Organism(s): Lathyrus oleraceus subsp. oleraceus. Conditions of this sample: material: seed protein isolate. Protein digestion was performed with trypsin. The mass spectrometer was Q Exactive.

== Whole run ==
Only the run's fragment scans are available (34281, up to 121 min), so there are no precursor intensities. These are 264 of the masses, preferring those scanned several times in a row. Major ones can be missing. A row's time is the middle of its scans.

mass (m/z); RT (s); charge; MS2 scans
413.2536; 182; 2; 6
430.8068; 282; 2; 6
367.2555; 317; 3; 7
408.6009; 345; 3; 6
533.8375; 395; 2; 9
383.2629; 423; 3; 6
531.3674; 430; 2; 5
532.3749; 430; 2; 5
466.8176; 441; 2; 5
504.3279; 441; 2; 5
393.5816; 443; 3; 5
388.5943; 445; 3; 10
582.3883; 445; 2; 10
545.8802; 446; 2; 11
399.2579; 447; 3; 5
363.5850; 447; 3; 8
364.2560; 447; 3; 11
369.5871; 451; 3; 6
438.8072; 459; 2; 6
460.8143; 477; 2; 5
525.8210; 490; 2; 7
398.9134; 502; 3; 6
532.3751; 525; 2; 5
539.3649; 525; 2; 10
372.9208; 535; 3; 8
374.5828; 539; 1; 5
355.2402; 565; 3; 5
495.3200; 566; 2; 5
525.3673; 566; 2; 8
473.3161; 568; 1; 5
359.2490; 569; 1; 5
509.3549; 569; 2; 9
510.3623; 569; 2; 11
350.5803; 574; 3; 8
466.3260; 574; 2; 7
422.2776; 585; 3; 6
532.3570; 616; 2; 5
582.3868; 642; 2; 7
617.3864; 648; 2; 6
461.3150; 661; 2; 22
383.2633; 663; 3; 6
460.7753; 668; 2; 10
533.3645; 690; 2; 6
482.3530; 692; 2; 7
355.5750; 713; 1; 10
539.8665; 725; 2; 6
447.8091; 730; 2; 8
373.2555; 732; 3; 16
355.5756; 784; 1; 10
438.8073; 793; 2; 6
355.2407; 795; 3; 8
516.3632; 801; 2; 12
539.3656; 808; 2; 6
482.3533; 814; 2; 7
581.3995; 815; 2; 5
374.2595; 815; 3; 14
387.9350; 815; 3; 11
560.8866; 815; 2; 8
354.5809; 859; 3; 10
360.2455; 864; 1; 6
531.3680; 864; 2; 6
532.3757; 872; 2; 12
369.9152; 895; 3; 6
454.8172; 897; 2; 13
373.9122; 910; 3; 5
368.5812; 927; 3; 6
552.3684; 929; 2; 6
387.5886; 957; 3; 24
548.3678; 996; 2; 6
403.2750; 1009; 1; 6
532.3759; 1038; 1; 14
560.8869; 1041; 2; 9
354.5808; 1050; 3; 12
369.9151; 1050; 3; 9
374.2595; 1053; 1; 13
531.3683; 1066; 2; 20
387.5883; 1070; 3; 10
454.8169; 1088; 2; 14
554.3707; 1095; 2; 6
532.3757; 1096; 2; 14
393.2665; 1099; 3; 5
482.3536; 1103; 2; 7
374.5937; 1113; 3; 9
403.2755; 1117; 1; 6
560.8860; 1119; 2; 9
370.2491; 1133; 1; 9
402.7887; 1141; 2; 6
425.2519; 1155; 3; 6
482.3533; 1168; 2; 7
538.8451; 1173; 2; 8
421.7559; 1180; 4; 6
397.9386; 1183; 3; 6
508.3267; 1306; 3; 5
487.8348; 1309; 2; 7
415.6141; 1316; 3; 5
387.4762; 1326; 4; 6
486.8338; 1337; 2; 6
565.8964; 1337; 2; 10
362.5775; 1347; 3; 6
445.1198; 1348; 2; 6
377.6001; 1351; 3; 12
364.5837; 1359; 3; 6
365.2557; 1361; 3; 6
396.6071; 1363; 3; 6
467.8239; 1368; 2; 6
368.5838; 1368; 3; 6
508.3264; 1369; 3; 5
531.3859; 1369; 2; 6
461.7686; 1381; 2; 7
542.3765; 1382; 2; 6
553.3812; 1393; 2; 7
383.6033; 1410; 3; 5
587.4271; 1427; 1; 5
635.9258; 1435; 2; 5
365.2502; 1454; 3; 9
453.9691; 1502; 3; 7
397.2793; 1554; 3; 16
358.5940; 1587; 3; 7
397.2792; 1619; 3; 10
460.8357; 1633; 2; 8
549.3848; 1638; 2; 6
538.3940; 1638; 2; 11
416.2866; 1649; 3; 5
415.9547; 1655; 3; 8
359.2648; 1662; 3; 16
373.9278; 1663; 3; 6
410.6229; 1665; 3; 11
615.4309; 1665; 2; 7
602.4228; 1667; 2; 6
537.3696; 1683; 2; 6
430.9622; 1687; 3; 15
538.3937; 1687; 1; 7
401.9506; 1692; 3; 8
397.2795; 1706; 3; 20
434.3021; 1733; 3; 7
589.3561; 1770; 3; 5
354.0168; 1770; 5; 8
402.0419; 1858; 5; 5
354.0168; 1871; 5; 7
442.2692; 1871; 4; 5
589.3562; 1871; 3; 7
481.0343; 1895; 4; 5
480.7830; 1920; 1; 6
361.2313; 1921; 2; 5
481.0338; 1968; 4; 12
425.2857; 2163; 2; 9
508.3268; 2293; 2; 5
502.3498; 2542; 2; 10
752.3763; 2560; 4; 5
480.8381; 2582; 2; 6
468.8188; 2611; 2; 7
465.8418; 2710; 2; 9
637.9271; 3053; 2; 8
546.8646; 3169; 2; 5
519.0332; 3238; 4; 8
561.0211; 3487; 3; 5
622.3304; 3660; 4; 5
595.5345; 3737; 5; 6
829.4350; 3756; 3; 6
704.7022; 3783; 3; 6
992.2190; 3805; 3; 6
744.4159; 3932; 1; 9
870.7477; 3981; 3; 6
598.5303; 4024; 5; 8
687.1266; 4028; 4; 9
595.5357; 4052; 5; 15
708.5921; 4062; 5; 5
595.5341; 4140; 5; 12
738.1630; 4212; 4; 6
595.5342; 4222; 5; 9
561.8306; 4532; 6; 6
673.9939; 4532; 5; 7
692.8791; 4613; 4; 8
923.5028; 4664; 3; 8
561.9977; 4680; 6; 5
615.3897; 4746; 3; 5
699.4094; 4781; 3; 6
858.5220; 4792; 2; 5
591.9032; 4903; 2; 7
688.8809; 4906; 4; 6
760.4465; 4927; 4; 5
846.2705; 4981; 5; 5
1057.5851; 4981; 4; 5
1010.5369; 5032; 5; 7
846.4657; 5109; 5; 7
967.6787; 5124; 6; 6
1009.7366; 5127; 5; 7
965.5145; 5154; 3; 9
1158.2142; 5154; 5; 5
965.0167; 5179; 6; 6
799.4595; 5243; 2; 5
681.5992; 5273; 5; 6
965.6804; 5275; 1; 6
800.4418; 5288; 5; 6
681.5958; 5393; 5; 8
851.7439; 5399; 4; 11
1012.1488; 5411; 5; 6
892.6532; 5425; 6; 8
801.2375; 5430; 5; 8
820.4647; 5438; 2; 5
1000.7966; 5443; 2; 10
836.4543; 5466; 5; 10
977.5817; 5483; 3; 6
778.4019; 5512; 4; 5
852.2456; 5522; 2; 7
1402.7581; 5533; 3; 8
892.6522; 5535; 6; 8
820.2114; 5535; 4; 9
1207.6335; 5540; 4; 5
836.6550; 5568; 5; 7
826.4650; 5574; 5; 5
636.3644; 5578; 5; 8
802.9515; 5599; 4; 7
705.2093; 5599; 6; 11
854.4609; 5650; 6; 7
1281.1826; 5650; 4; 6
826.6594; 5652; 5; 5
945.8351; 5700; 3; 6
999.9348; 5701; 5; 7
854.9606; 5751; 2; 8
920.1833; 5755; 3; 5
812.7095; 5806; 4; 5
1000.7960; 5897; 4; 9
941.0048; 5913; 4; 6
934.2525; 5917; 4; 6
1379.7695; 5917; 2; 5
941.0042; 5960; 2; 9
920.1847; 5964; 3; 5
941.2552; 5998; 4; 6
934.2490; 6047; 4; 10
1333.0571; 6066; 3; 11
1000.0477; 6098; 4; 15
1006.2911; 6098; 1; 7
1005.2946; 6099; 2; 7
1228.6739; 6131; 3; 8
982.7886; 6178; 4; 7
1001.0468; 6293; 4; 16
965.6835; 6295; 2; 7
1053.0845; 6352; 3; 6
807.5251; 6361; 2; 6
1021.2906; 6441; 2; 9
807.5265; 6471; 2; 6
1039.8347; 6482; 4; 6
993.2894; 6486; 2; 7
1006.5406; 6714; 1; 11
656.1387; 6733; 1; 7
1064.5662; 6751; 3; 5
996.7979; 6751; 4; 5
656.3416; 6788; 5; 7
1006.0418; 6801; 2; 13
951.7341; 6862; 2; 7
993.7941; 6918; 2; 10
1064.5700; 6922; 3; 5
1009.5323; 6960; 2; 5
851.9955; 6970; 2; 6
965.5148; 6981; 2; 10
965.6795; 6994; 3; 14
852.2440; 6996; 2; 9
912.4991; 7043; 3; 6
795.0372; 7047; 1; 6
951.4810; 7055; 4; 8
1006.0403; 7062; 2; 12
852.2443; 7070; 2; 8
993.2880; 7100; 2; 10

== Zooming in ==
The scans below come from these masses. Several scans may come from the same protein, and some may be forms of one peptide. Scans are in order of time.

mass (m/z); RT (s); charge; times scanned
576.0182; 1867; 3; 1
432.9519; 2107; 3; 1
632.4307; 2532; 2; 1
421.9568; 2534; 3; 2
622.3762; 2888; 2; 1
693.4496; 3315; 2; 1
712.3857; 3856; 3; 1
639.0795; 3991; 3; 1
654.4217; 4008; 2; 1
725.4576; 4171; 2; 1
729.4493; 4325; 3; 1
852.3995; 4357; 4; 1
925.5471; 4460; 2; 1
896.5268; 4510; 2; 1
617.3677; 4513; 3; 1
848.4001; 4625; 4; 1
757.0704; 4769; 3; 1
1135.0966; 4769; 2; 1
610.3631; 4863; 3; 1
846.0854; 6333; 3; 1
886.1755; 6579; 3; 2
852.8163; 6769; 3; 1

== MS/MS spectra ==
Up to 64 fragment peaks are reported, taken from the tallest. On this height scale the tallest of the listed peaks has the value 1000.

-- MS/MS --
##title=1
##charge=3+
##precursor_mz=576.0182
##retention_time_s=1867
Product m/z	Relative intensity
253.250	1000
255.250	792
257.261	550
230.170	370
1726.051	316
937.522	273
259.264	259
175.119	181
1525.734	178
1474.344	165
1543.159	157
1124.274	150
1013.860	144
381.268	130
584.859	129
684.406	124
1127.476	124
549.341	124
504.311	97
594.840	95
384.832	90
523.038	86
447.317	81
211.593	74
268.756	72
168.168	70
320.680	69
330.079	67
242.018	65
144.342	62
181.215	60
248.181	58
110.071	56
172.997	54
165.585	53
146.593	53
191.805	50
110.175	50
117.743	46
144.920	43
Peak annotations: 175.12 = y1; 230.17 = tag ion; 549.34 = b7^2+; 584.86 = b8^2+; 684.41 = b10^2+; 937.52 = y10
Potential peptides:
1. [+229.1629]-TK[+229.1629]TPGPGAQAALR (80%)

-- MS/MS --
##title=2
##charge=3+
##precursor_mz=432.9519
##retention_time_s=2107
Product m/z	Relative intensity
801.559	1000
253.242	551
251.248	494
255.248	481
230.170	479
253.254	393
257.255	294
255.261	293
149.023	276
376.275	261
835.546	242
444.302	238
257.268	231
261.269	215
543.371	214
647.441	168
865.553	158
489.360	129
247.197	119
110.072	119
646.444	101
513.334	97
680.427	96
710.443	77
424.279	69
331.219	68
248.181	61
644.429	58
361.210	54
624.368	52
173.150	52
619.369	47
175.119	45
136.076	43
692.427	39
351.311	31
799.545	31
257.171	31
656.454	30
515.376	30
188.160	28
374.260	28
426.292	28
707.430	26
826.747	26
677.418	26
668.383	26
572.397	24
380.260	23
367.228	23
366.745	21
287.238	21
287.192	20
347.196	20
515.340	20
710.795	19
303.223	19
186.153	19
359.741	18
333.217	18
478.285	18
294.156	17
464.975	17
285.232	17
Peak annotations: 110.07 = H immonium; 230.17 = tag ion; 257.17 = y2^2+; 303.22 = a1; 331.22 = b1; 376.28 = y1; 426.29 = b2-18; 444.30 = b2; 513.33 = y2; 515.38 = a3; 543.37 = b3; 624.37 = y3-17; 656.45 = b4
Potential peptides:
1. [+229.1629]-TLVIQHK[+229.1629] (80%)

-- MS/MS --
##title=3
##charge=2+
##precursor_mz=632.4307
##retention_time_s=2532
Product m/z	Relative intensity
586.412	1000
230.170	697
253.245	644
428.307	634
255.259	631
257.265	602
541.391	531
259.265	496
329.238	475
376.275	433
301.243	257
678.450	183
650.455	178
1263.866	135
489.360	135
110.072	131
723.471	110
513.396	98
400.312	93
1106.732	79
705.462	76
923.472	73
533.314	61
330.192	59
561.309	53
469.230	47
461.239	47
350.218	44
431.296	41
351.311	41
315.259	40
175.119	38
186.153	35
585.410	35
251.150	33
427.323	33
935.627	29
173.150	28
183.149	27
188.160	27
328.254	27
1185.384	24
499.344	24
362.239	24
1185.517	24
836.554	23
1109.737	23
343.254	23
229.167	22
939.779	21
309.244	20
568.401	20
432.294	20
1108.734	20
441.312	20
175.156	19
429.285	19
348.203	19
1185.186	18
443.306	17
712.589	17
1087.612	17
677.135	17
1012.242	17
Peak annotations: 110.07 = H immonium; 230.17 = tag ion; 251.15 = int(LH); 301.24 = a1; 329.24 = b1; 348.20 = int(LHP); 350.22 = int(VLH); 362.24 = y4^2+; 376.28 = y1; 400.31 = a2; 428.31 = b2; 489.36 = y2; 513.40 = a3; 541.39 = b3; 568.40 = y3-18; 586.41 = y3; 650.46 = a4; 678.45 = b4; 705.46 = y4-18; 723.47 = y4; 836.55 = y5; 935.63 = y6
Potential peptides:
1. [+229.1629]-VVLHPIK[+229.1629] (99%)

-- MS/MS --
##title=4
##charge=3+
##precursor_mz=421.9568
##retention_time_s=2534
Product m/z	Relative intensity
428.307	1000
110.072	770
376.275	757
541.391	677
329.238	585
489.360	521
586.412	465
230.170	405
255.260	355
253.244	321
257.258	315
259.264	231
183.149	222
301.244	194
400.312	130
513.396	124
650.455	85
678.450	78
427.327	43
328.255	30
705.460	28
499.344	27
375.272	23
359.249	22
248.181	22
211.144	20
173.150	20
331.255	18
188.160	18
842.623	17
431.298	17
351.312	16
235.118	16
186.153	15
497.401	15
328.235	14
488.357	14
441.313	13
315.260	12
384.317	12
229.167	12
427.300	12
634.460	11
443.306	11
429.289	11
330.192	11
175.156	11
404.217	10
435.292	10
Same neutral mass as scan 3, at another charge and at about the same time. The peaks in common include that scan's b1, b2, b3, b4, y1, y2 and y3.
Peak annotations: 110.07 = H immonium; 183.15 = int(PI-28); 211.14 = int(PI); 230.17 = tag ion; 235.12 = int(HP); 301.24 = a1; 329.24 = b1; 359.25 = y1-17; 376.28 = y1; 400.31 = a2; 428.31 = b2; 489.36 = y2; 513.40 = a3; 541.39 = b3; 586.41 = y3; 650.46 = a4; 678.45 = b4; 705.46 = y4-18
Potential peptides:
1. [+229.1629]-VVLHPIK[+229.1629] (98%)

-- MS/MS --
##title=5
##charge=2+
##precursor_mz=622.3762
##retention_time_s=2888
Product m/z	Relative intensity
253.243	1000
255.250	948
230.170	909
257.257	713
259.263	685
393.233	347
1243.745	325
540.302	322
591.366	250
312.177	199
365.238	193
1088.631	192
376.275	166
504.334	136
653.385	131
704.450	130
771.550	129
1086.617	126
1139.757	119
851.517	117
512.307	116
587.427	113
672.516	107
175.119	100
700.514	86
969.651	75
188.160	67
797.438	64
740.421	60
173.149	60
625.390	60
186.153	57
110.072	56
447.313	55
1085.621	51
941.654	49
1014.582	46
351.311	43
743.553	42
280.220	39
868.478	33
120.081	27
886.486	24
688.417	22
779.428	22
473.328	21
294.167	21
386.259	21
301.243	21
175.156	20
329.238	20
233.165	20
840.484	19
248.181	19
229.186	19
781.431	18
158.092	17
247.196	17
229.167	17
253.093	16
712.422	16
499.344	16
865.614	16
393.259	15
Peak annotations: no assignments
Potential peptides: not identified

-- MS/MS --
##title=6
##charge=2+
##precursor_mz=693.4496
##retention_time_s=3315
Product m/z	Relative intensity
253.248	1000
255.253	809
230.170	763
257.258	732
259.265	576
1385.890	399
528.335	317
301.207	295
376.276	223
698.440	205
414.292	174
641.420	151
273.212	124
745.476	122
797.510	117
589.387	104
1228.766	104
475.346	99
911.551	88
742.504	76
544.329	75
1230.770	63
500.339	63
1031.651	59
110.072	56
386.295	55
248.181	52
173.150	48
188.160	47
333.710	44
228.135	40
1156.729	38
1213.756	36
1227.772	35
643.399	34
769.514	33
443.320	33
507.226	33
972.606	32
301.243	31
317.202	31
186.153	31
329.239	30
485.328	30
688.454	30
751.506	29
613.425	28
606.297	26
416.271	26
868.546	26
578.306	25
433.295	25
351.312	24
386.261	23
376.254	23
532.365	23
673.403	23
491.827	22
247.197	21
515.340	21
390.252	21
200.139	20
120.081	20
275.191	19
Peak annotations: 230.17 = tag ion; 273.21 = a1; 301.21 = b1; 376.28 = y1; 386.30 = a2; 414.29 = b2; 475.35 = y2; 500.34 = a3; 528.34 = b3; 589.39 = y3; 613.43 = a4; 641.42 = b4; 688.45 = y4; 698.44 = b5; 745.48 = y5; 769.51 = a6; 797.51 = b6; 911.55 = b7; 972.61 = y7; 1385.89 = parent
Potential peptides:
1. [+229.1629]-ALNLGVNVK[+229.1629] (99%)

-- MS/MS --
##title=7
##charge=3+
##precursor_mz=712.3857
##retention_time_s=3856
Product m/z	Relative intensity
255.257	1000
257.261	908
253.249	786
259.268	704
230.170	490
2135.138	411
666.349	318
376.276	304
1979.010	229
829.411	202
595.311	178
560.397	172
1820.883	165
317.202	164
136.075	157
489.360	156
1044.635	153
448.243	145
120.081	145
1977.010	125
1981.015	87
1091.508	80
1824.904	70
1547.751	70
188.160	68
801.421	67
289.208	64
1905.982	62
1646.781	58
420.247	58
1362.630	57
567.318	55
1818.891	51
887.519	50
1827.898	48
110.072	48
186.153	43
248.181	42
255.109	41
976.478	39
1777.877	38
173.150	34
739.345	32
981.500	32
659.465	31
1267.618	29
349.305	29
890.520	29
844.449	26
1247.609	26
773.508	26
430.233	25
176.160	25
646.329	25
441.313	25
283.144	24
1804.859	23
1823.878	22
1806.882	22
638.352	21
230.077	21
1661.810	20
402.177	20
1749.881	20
Peak annotations: 120.08 = F immonium; 136.08 = Y immonium; 230.17 = tag ion; 289.21 = a1; 317.20 = b1; 376.28 = y1; 420.25 = a2; 430.23 = b2-18; 448.24 = b2; 489.36 = y2; 560.40 = y3; 567.32 = a3; 595.31 = b3; 638.35 = a4; 659.47 = y4; 666.35 = b4; 773.51 = y5; 801.42 = a5; 829.41 = b5; 844.45 = y12^2+; 976.48 = b6; 1044.64 = y7; 1091.51 = b7; 1247.61 = b8; 1362.63 = b9; 1646.78 = b12; 2135.14 = parent
Potential peptides:
1. [+229.1629]-SMFAYFDRDNVALK[+229.1629] (99%)

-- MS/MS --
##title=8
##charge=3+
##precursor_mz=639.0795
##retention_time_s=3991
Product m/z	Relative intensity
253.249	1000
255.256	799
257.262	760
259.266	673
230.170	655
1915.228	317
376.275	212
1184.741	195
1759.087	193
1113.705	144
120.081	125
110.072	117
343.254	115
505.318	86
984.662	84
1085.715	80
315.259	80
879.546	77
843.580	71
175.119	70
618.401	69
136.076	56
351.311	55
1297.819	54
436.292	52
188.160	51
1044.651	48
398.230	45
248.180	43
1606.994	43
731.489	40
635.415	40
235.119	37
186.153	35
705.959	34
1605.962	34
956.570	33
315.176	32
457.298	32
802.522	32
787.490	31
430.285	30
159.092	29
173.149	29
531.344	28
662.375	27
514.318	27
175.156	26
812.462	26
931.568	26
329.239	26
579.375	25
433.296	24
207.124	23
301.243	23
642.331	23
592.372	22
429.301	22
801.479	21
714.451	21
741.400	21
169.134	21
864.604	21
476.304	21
Peak annotations: 230.17 = tag ion; 315.26 = a1; 343.25 = b1; 376.28 = y1; 429.30 = a2; 436.29 = b4^2+; 457.30 = b2; 505.32 = y2; 514.32 = b3; 618.40 = y3; 705.96 = b9^2+; 731.49 = y4; 802.52 = y5; 931.57 = y6; 984.66 = b5; 1044.65 = y7; 1085.72 = a6; 1113.71 = b6; 1184.74 = b7; 1297.82 = b8; 1915.23 = parent
Potential peptides:
1. [+229.1629]-LNGK[+229.1629]IEALLEK[+229.1629] (99%)

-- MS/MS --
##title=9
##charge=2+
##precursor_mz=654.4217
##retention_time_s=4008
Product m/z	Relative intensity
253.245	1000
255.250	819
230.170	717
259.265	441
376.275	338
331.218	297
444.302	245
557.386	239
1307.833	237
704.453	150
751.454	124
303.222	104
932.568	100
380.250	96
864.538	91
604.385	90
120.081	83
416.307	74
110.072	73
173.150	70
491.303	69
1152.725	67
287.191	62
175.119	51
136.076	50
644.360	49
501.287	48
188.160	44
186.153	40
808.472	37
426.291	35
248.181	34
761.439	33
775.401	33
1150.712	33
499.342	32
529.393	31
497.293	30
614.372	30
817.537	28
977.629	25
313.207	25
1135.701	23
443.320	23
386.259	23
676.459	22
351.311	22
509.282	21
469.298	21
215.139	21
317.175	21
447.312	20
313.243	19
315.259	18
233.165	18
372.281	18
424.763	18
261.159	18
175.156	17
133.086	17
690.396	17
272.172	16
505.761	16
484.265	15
Peak annotations: 120.08 = F immonium; 230.17 = tag ion; 303.22 = a1; 331.22 = b1; 376.28 = y1; 416.31 = a2; 426.29 = b2-18; 444.30 = b2; 491.30 = y2; 529.39 = a3; 557.39 = b3; 604.39 = y3; 676.46 = a4; 704.45 = b4; 751.45 = y4; 817.54 = b5; 864.54 = y5; 932.57 = b6; 977.63 = y6; 1307.83 = parent
Potential peptides:
1. [+229.1629]-TLLFLDK[+229.1629] (99%)

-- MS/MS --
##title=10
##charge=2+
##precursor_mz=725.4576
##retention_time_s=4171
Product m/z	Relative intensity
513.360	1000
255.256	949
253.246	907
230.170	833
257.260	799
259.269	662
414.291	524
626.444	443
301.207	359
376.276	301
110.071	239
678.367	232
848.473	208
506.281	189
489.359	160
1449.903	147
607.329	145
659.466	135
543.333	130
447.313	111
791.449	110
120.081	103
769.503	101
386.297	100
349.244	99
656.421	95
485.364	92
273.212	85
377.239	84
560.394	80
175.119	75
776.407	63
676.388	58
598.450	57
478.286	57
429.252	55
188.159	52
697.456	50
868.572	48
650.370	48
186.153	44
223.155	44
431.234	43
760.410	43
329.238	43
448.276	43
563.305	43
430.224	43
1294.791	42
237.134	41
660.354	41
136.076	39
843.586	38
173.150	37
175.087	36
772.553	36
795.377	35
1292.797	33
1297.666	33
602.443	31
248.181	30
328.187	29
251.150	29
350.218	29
Peak annotations: 120.08 = F immonium; 230.17 = tag ion; 349.24 = a1; 376.28 = y1; 377.24 = b1; 478.29 = a2; 489.36 = y2; 506.28 = b2; 602.44 = y3; 607.33 = b3; 650.37 = a4; 659.47 = y4; 660.35 = b4-18; 678.37 = b4; 772.55 = y5; 791.45 = b5; 843.59 = y6; 848.47 = b6; 1449.90 = parent
Potential peptides:
1. [+229.1629]-FETAIGILK[+229.1629] (99%)

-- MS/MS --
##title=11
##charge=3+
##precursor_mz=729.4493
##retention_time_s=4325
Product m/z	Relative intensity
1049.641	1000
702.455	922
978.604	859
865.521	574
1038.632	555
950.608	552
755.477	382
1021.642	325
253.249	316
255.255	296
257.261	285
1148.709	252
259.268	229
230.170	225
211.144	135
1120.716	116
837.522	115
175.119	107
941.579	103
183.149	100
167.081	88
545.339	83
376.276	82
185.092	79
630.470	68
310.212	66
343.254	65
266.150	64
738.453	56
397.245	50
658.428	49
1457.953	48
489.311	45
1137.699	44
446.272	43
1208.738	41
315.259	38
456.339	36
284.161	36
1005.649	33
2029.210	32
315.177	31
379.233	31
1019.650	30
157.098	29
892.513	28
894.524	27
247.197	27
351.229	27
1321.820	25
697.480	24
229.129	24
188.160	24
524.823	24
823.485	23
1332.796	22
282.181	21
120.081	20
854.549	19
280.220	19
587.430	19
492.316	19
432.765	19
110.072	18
Peak annotations: 157.10 = int(PS-28); 167.08 = int(PS-18); 175.12 = y1; 183.15 = int(PL-28); 185.09 = int(PS); 211.14 = int(PL); 229.13 = y2-17; 230.17 = tag ion; 266.15 = int(VPS-18); 284.16 = int(VPS); 310.21 = int(VPL); 397.25 = int(SVPL); 446.27 = y4; 545.34 = y5; 587.43 = b1; 658.43 = y6; 702.46 = b2; 738.45 = y7-17; 755.48 = y7; 837.52 = a3; 854.55 = y8; 865.52 = b3; 941.58 = y9; 950.61 = a4; 978.60 = b4; 1021.64 = a5; 1038.63 = y10; 1049.64 = b5; 1120.72 = a6; 1137.70 = y11; 1148.71 = b6; 1208.74 = y12; 1321.82 = y13; 1332.80 = b8
Potential peptides:
1. [+229.1629]-K[+229.1629]DYLAVPSVPLVSLAR (99%)

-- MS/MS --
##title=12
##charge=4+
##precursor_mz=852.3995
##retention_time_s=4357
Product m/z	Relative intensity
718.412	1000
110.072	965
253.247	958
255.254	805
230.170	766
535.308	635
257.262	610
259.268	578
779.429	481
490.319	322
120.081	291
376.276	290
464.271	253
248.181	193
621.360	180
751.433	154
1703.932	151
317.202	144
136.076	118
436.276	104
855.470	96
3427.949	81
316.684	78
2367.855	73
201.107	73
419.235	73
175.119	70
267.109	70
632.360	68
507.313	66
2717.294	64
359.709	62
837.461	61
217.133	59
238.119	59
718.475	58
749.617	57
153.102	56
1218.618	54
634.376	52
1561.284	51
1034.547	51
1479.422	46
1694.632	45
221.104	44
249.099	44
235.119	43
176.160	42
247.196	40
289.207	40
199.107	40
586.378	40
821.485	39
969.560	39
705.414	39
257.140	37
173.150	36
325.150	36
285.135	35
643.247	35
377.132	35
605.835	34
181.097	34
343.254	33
Peak annotations: 110.07 = H immonium; 120.08 = F immonium; 181.10 = int(PT-18); 199.11 = int(PT); 230.17 = tag ion; 235.12 = int(HP); 249.10 = int(EH-18); 257.14 = int(FH-28); 267.11 = int(EH); 285.14 = int(FH); 289.21 = a1; 317.20 = b1; 359.71 = y4^2+; 376.28 = y1; 436.28 = a2; 464.27 = b2; 490.32 = y2; 507.31 = a3; 535.31 = b3; 621.36 = y3; 632.36 = b4; 718.41 = y4; 751.43 = a5; 779.43 = b5; 855.47 = y5; 1034.55 = b8; 1218.62 = y8
Potential peptides:
1. [+229.1629]-SFAPFPTGC[+45.9877]MFHSEGGLM[+15.9949]SFEHPMNK[+229.1629] (55%)
2. [+229.1629]-SFAPFPTGC[+45.9877]M[+15.9949]FHSEGGLMSFEHPMNK[+229.1629] (35%)
Same sequence; the site is what is uncertain.

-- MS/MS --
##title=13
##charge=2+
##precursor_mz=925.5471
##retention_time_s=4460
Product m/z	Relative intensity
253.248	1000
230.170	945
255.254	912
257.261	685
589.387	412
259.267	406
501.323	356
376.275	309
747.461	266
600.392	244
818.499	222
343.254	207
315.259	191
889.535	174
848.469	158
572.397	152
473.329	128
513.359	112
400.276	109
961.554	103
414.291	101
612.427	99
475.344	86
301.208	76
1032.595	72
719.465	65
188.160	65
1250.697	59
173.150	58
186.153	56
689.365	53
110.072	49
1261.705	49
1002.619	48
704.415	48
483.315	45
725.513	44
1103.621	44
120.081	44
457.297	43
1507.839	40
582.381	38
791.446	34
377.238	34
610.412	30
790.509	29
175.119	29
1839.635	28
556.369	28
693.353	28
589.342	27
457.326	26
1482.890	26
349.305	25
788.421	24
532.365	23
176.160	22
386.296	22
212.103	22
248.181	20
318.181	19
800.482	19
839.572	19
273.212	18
Peak annotations: 120.08 = F immonium; 230.17 = tag ion; 315.26 = a1; 318.18 = int(VFA); 343.25 = b1; 376.28 = y1; 400.28 = b2; 473.33 = a3; 475.34 = y2; 483.32 = b3-18; 501.32 = b3; 532.37 = y3; 572.40 = a4; 582.38 = b4-18; 589.39 = y4; 600.39 = b4; 704.42 = y5; 719.47 = a5; 747.46 = b5; 791.45 = y6; 800.48 = b6-18; 818.50 = b6; 848.47 = y7; 889.54 = b7; 961.55 = y8; 1002.62 = b8; 1032.60 = y9; 1103.62 = y10; 1250.70 = y11; 1261.71 = b11; 1507.84 = y14
Potential peptides:
1. [+229.1629]-IGTVFAALGSDGGVK[+229.1629] (99%)

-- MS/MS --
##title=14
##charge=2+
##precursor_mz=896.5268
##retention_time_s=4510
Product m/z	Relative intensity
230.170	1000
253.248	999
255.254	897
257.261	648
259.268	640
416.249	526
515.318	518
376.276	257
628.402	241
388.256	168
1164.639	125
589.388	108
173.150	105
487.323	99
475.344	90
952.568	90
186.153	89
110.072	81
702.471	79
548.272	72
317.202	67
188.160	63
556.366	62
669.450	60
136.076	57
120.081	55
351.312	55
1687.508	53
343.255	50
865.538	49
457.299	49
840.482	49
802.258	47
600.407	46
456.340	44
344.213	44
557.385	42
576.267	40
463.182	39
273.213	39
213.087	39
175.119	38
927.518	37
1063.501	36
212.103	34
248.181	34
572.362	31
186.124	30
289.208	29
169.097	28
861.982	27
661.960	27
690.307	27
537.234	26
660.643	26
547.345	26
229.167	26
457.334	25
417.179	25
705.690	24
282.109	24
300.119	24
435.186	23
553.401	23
Peak annotations: 136.08 = Y immonium; 230.17 = tag ion; 282.11 = int(PDS-18); 300.12 = int(PDS); 376.28 = y1; 388.26 = a1; 416.25 = b1; 457.33 = y2-18; 463.18 = int(PDSY); 475.34 = y2; 487.32 = a2; 515.32 = b2; 572.36 = y3-17; 576.27 = int(PDSYL); 589.39 = y3; 600.41 = a3; 628.40 = b3; 690.31 = int(PDSYLN); 702.47 = y4; 840.48 = b5; 865.54 = y5; 927.52 = b6; 952.57 = y6; 1164.64 = y8
Potential peptides:
1. [+229.1629]-WVLPDSYLNVK[+229.1629] (99%)

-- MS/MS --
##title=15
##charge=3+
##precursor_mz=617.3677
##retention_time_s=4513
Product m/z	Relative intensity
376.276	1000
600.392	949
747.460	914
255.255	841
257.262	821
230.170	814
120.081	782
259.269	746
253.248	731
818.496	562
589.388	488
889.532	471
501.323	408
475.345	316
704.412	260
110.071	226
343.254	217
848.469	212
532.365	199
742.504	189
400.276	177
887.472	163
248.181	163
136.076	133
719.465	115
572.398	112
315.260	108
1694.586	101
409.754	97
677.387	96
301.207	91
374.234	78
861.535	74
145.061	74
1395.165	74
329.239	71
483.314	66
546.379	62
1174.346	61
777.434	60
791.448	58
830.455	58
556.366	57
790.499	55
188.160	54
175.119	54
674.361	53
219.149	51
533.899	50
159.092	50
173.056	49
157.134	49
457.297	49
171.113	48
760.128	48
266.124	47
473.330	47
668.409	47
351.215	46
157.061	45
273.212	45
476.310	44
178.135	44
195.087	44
The same neutral mass as scan 13, in a different charge state. Shared peaks include that scan's b7, y1, y2, y3, y4, y5, y6 and y7.
Peak annotations: 120.08 = F immonium; 145.06 = int(GS); 171.11 = int(LG); 173.06 = int(DG); 230.17 = tag ion; 315.26 = a1; 343.25 = b1; 376.28 = y1; 400.28 = b2; 473.33 = a3; 475.35 = y2; 483.31 = b3-18; 501.32 = b3; 532.37 = y3; 572.40 = a4; 589.39 = y4; 600.39 = b4; 704.41 = y5; 719.47 = a5; 747.46 = b5; 790.50 = a6; 791.45 = y6; 818.50 = b6; 830.46 = y7-18; 848.47 = y7; 861.54 = a7; 889.53 = b7
Potential peptides:
1. [+229.1629]-IGTVFAALGSDGGVK[+229.1629] (99%)

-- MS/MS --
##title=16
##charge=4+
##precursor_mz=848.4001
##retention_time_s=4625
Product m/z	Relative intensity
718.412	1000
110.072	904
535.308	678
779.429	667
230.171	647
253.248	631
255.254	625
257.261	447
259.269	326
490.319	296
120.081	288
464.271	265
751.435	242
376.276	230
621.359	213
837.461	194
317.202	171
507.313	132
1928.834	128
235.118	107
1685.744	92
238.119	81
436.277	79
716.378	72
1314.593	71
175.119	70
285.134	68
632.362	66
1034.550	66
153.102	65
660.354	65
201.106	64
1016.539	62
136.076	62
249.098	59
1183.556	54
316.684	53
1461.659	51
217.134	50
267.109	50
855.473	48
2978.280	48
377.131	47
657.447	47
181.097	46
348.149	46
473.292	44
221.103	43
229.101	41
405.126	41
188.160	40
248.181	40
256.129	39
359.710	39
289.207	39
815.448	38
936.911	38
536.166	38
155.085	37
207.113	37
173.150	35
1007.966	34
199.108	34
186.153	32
Peak annotations: 110.07 = H immonium; 120.08 = F immonium; 181.10 = int(PT-18); 199.11 = int(PT); 201.11 = int(PM-28); 229.10 = int(PM); 230.17 = tag ion; 235.12 = int(HP); 238.12 = int(PTG-18); 249.10 = int(EH-18); 256.13 = int(PTG); 267.11 = int(EH); 285.13 = int(FH); 289.21 = a1; 317.20 = b1; 359.71 = y4^2+; 376.28 = y1; 405.13 = int(PTGC[+45.9877]); 436.28 = a2; 464.27 = b2; 473.29 = y2-17; 490.32 = y2; 507.31 = a3; 535.31 = b3; 536.17 = int(PTGC[+45.9877]M); 621.36 = y3; 632.36 = b4; 718.41 = y4; 751.44 = a5; 779.43 = b5; 855.47 = y5; 1016.54 = b8-18; 1034.55 = b8; 1183.56 = b9; 1314.59 = b10; 1461.66 = b11; 1685.74 = b13; 1928.83 = b16
Potential peptides:
1. [+229.1629]-SFAPFPTGC[+45.9877]MFHSEGGLMSFEHPMNK[+229.1629] (90%)

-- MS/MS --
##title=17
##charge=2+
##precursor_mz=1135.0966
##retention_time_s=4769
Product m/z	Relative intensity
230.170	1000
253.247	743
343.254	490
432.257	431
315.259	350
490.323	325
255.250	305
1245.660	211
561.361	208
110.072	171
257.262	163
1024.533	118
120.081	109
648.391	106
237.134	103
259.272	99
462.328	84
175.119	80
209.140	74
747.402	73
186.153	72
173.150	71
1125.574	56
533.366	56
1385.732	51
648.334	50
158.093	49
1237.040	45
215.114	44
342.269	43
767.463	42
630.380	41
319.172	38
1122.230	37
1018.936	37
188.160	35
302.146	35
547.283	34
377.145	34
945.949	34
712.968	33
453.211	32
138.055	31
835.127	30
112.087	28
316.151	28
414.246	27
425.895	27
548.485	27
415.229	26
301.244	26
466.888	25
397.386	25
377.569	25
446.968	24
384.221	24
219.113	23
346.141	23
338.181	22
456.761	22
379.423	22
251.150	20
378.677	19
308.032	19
Peak annotations: 110.07 = H immonium; 112.09 = R-17 immonium; 120.08 = F immonium; 158.09 = y1-17; 175.12 = y1; 209.14 = int(HV-28); 215.11 = y2-17; 219.11 = int(FA); 230.17 = tag ion; 237.13 = int(HV); 251.15 = int(IH); 302.15 = y3-17; 315.26 = a1; 316.15 = int(VTD); 319.17 = y3; 338.18 = int(HVT); 343.25 = b1; 377.15 = int(FND); 414.25 = y4-18; 415.23 = y4-17; 432.26 = y4; 453.21 = int(FASF); 462.33 = a2; 490.32 = b2; 533.37 = a3; 547.28 = y5; 561.36 = b3; 630.38 = b4-18; 648.33 = y6; 648.39 = b4; 747.40 = y7; 1024.53 = b7; 1125.57 = b8; 1245.66 = y11; 1385.73 = b10
Potential peptides:
1. [+229.1629]-IFASFNDTFIHVTDLSGR (99%)

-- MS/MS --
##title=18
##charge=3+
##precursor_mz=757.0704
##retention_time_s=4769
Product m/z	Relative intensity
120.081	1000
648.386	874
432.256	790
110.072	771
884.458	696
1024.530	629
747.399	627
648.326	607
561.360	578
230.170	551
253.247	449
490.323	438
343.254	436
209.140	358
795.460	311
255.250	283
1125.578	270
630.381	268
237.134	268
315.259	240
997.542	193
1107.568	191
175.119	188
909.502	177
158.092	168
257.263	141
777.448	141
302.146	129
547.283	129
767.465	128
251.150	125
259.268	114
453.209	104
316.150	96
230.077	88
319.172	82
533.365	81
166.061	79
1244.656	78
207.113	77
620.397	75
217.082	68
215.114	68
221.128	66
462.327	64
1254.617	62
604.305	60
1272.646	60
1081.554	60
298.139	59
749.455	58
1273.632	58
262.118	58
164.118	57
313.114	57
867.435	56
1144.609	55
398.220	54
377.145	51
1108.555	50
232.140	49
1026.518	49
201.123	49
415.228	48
The same neutral mass as scan 17, at another charge and at about the same time. The peaks in common include that scan's b7, b8, y1, y3, y4, y5, y6 and y7.
Peak annotations: 110.07 = H immonium; 120.08 = F immonium; 158.09 = y1-17; 175.12 = y1; 201.12 = int(VT); 209.14 = int(HV-28); 215.11 = y2-17; 217.08 = int(DT); 230.08 = int(ND); 230.17 = tag ion; 232.14 = y2; 237.13 = int(HV); 251.15 = int(IH); 262.12 = int(FN); 298.14 = int(VTD-18); 302.15 = y3-17; 315.26 = a1; 316.15 = int(VTD); 319.17 = y3; 343.25 = b1; 377.15 = int(FND); 398.22 = int(FIH); 415.23 = y4-17; 432.26 = y4; 453.21 = int(HVTD); 462.33 = a2; 490.32 = b2; 533.37 = a3; 547.28 = y5; 561.36 = b3; 620.40 = a4; 630.38 = b4-18; 648.33 = y6; 648.39 = b4; 747.40 = y7; 767.47 = a5; 777.45 = b5-18; 795.46 = b5; 867.44 = y8-17; 884.46 = y8; 909.50 = b6; 997.54 = y9; 1024.53 = b7; 1107.57 = b8-18; 1108.56 = b8-17; 1125.58 = b8; 1144.61 = y10; 1244.66 = a9; 1272.65 = b9
Potential peptides:
1. [+229.1629]-IFASFNDTFIHVTDLSGR (99%)

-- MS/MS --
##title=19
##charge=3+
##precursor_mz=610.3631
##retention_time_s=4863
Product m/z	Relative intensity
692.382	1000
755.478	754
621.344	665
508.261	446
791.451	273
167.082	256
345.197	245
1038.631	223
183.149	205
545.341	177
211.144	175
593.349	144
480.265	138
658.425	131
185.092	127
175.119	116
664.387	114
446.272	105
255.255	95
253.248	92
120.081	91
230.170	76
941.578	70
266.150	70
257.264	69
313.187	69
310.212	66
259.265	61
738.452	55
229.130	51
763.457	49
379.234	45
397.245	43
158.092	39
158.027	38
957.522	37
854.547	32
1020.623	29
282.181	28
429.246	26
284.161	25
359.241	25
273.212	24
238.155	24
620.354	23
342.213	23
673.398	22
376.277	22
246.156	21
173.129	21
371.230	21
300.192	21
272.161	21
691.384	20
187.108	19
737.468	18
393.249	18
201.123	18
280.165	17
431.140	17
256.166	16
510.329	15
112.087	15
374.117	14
Against scan 11, this peptide measures about 357.26 Da lighter. Shared peaks include that scan's y1, y4, y5, y6, y7, y8, y9 and y10. Moved by the same mass: that scan's b2 to 345.20 (b1 here), b3 to 508.26 (b2 here), b4 to 621.34 (b3 here), b5 to 692.38 (b4 here), b6 to 791.45 (b5 here).
Peak annotations: 112.09 = R-17 immonium; 158.09 = y1-17; 167.08 = int(PS-18); 173.13 = int(SL-28); 175.12 = y1; 183.15 = int(PL-28); 185.09 = int(PS); 187.11 = int(SV); 201.12 = int(SL); 211.14 = int(PL); 229.13 = y2-17; 230.17 = tag ion; 246.16 = y2; 266.15 = int(VPS-18); 272.16 = int(SLA); 282.18 = int(LVS-18); 284.16 = int(VPS); 300.19 = int(LVS); 310.21 = int(VPL); 342.21 = y3-17; 345.20 = b1; 359.24 = y3; 371.23 = int(VSLA); 397.25 = int(SVPL); 429.25 = y4-17; 446.27 = y4; 480.27 = a2; 508.26 = b2; 510.33 = int(PLVSL); 545.34 = y5; 593.35 = a3; 621.34 = b3; 658.43 = y6; 664.39 = a4; 692.38 = b4; 737.47 = y7-18; 738.45 = y7-17; 755.48 = y7; 763.46 = a5; 791.45 = b5; 854.55 = y8; 941.58 = y9; 957.52 = b7-18; 1020.62 = y10-18; 1038.63 = y10
Potential peptides:
1. [+229.1629]-DYLAVPSVPLVSLAR (99%)

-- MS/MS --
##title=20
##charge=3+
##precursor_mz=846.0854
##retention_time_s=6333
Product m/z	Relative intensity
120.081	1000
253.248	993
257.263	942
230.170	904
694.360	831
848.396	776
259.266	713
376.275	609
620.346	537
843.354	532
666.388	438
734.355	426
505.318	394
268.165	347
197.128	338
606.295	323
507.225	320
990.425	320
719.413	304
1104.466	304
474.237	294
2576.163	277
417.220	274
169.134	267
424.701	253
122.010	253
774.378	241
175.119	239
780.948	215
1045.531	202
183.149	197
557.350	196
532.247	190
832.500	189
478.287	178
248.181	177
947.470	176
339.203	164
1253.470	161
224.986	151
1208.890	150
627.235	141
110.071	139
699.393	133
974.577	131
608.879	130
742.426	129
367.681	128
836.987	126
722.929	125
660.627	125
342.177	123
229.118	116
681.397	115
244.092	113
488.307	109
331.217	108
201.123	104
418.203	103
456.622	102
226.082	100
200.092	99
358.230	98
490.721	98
Peak annotations: 120.08 = F immonium; 230.17 = tag ion; 268.17 = int(PVA); 331.22 = b1; 339.20 = int(PVAA); 376.28 = y1; 478.29 = b2; 505.32 = y2; 620.35 = y3; 694.36 = b4; 719.41 = y4; 832.50 = y5; 843.35 = b5; 974.58 = y7; 990.43 = b6; 1104.47 = b7; 1253.47 = b8
Potential peptides:
1. [+229.1629]-TFTDC[+45.9877]FNC[+45.9877]LPVAALVDEK[+229.1629] (90%)

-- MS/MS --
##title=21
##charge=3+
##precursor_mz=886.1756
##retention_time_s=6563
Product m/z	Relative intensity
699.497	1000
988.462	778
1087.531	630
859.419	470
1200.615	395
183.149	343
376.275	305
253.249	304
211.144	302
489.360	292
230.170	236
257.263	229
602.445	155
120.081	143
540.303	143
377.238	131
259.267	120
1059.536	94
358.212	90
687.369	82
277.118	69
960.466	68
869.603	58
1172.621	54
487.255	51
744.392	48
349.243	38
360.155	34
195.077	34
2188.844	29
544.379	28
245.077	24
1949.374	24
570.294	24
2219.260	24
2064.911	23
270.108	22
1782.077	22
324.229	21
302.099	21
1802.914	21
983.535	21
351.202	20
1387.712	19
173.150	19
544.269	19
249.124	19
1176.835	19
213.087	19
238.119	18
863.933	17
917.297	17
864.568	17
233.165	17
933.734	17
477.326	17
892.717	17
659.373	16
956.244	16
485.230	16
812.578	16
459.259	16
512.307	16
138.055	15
Peak annotations: 120.08 = F immonium; 183.15 = int(LP-28); 211.14 = int(LP); 230.17 = tag ion; 245.08 = int(DE); 249.12 = int(FE-28); 277.12 = int(FE); 302.10 = int(GDE); 324.23 = int(LPL); 349.24 = a1; 358.21 = int(PLF); 376.28 = y1; 377.24 = b1; 487.26 = int(PLFE); 489.36 = y2; 512.31 = a2; 540.30 = b2; 602.45 = y3; 659.37 = a3; 687.37 = b3; 699.50 = y4; 744.39 = b4; 812.58 = y5; 859.42 = b5; 869.60 = y6; 960.47 = a6; 988.46 = b6; 1059.54 = a7; 1087.53 = b7; 1172.62 = a8; 1200.62 = b8
Potential peptides:
1. [+229.1629]-FYFGDEVLPLFETGIPLLK[+229.1629] (99%)

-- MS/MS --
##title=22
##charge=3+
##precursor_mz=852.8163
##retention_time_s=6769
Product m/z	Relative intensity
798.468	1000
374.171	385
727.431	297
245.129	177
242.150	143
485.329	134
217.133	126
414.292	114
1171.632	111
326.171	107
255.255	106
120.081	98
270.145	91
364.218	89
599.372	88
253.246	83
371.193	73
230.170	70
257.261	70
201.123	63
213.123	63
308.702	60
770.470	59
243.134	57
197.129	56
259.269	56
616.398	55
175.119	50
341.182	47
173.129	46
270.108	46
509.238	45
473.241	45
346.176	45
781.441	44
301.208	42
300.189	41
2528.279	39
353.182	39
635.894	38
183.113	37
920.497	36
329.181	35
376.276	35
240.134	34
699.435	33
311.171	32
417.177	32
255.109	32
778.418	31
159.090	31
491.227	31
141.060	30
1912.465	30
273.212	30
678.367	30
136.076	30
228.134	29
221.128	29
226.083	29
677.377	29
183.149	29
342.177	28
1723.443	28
Peak annotations: 120.08 = F immonium; 230.17 = tag ion; 242.15 = y2-18; 243.13 = y2-17; 273.21 = a1; 300.19 = int(VLS); 301.21 = b1; 311.17 = int(SLQ-18); 329.18 = int(SLQ); 374.17 = int(PFE); 414.29 = b2; 473.24 = int(PFEV); 485.33 = b3; 599.37 = b4; 699.44 = a5; 727.43 = b5; 770.47 = a6; 781.44 = b6-17; 798.47 = b6; 1171.63 = b9
Potential peptides:
1. [+229.1629]-ALANQAPFEVLSLAGSIANSLQI (90%)

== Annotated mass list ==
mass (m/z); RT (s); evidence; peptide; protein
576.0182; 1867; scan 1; [+229.1629]-TK[+229.1629]TPGPGAQAALR (uncertain); 40S ribosomal protein S14 (A0A9D5H085), if the peptide is right
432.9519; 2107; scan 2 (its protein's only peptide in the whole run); [+229.1629]-TLVIQHK[+229.1629] (uncertain); Ras- protein Rab-11A (A0A9D4WNE9), if the peptide is right (rests on one peptide)
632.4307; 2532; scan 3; [+229.1629]-VVLHPIK[+229.1629]; Ferritin-1, chloroplastic (P19975)
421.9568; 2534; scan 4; [+229.1629]-VVLHPIK[+229.1629]; Ferritin-1, chloroplastic (P19975)
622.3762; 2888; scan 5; unlabelled; -
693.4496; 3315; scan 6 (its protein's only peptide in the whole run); [+229.1629]-ALNLGVNVK[+229.1629]; Plasma membrane ATPase (A0A9D4X9E1) (rests on one peptide)
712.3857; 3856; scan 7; [+229.1629]-SMFAYFDRDNVALK[+229.1629]; a variant or close relative of Ferritin-1, chloroplastic (P19975)
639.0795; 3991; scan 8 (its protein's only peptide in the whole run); [+229.1629]-LNGK[+229.1629]IEALLEK[+229.1629]; Uncharacterized protein (A0A9D4XWD7) (rests on one peptide)
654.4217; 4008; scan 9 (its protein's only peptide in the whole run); [+229.1629]-TLLFLDK[+229.1629]; Lipoxygenase (A0A9D5AA37) (rests on one peptide)
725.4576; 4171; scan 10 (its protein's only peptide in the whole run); [+229.1629]-FETAIGILK[+229.1629]; ATP synthase 24 kDa subunit, mitochondrial (A0A9D4VI41) (rests on one peptide)
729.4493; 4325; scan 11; [+229.1629]-K[+229.1629]DYLAVPSVPLVSLAR; Ferritin-1, chloroplastic (P19975)
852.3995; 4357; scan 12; [+229.1629]-SFAPFPTGC[+45.9877]MFHSEGGLM[+15.9949]SFEHPMNK[+229.1629] (site uncertain); DUF3700 domain-containing protein (A0A9D4X0M3)
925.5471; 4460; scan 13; [+229.1629]-IGTVFAALGSDGGVK[+229.1629]; DUF3700 domain-containing protein (A0A9D4X0M3)
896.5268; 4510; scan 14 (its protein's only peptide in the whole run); [+229.1629]-WVLPDSYLNVK[+229.1629]; MORF/ORRM1/DAG-like MORF domain-containing protein (A0A9D4X185) (rests on one peptide)
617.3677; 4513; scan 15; [+229.1629]-IGTVFAALGSDGGVK[+229.1629]; DUF3700 domain-containing protein (A0A9D4X0M3)
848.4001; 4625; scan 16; [+229.1629]-SFAPFPTGC[+45.9877]MFHSEGGLMSFEHPMNK[+229.1629]; DUF3700 domain-containing protein (A0A9D4X0M3)
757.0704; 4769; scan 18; [+229.1629]-IFASFNDTFIHVTDLSGR; 40S ribosomal protein S14 (A0A9D5H085)
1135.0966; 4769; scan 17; [+229.1629]-IFASFNDTFIHVTDLSGR; 40S ribosomal protein S14 (A0A9D5H085)
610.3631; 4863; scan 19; [+229.1629]-DYLAVPSVPLVSLAR; Ferritin-1, chloroplastic (P19975)
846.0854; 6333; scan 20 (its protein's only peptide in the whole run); [+229.1629]-TFTDC[+45.9877]FNC[+45.9877]LPVAALVDEK[+229.1629]; Serine/threonine-protein phosphatase (A0A9D4VIH4) (rests on one peptide)
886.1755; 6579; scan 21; [+229.1629]-FYFGDEVLPLFETGIPLLK[+229.1629]; ribose-phosphate diphosphokinase (A0A9D5AL12)
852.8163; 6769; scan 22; [+229.1629]-ALANQAPFEVLSLAGSIANSLQI; ribose-phosphate diphosphokinase (A0A9D5AL12)

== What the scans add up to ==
- Scans 3, 4, 7, 11 and 19: 4 peptides of Ferritin-1, chloroplastic (P19975) or of its close relatives.
- Scans 12, 13, 15 and 16: 2 peptides of DUF3700 domain-containing protein (KIW84_056873, A0A9D4X0M3). These scans cover residues 144-158 and 185-210 of its 254 residues.
- Scans 21 and 22: 2 peptides of ribose-phosphate diphosphokinase (KIW84_055166, A0A9D5AL12). These scans cover residues 188-206 and 337-359 of its 359 residues.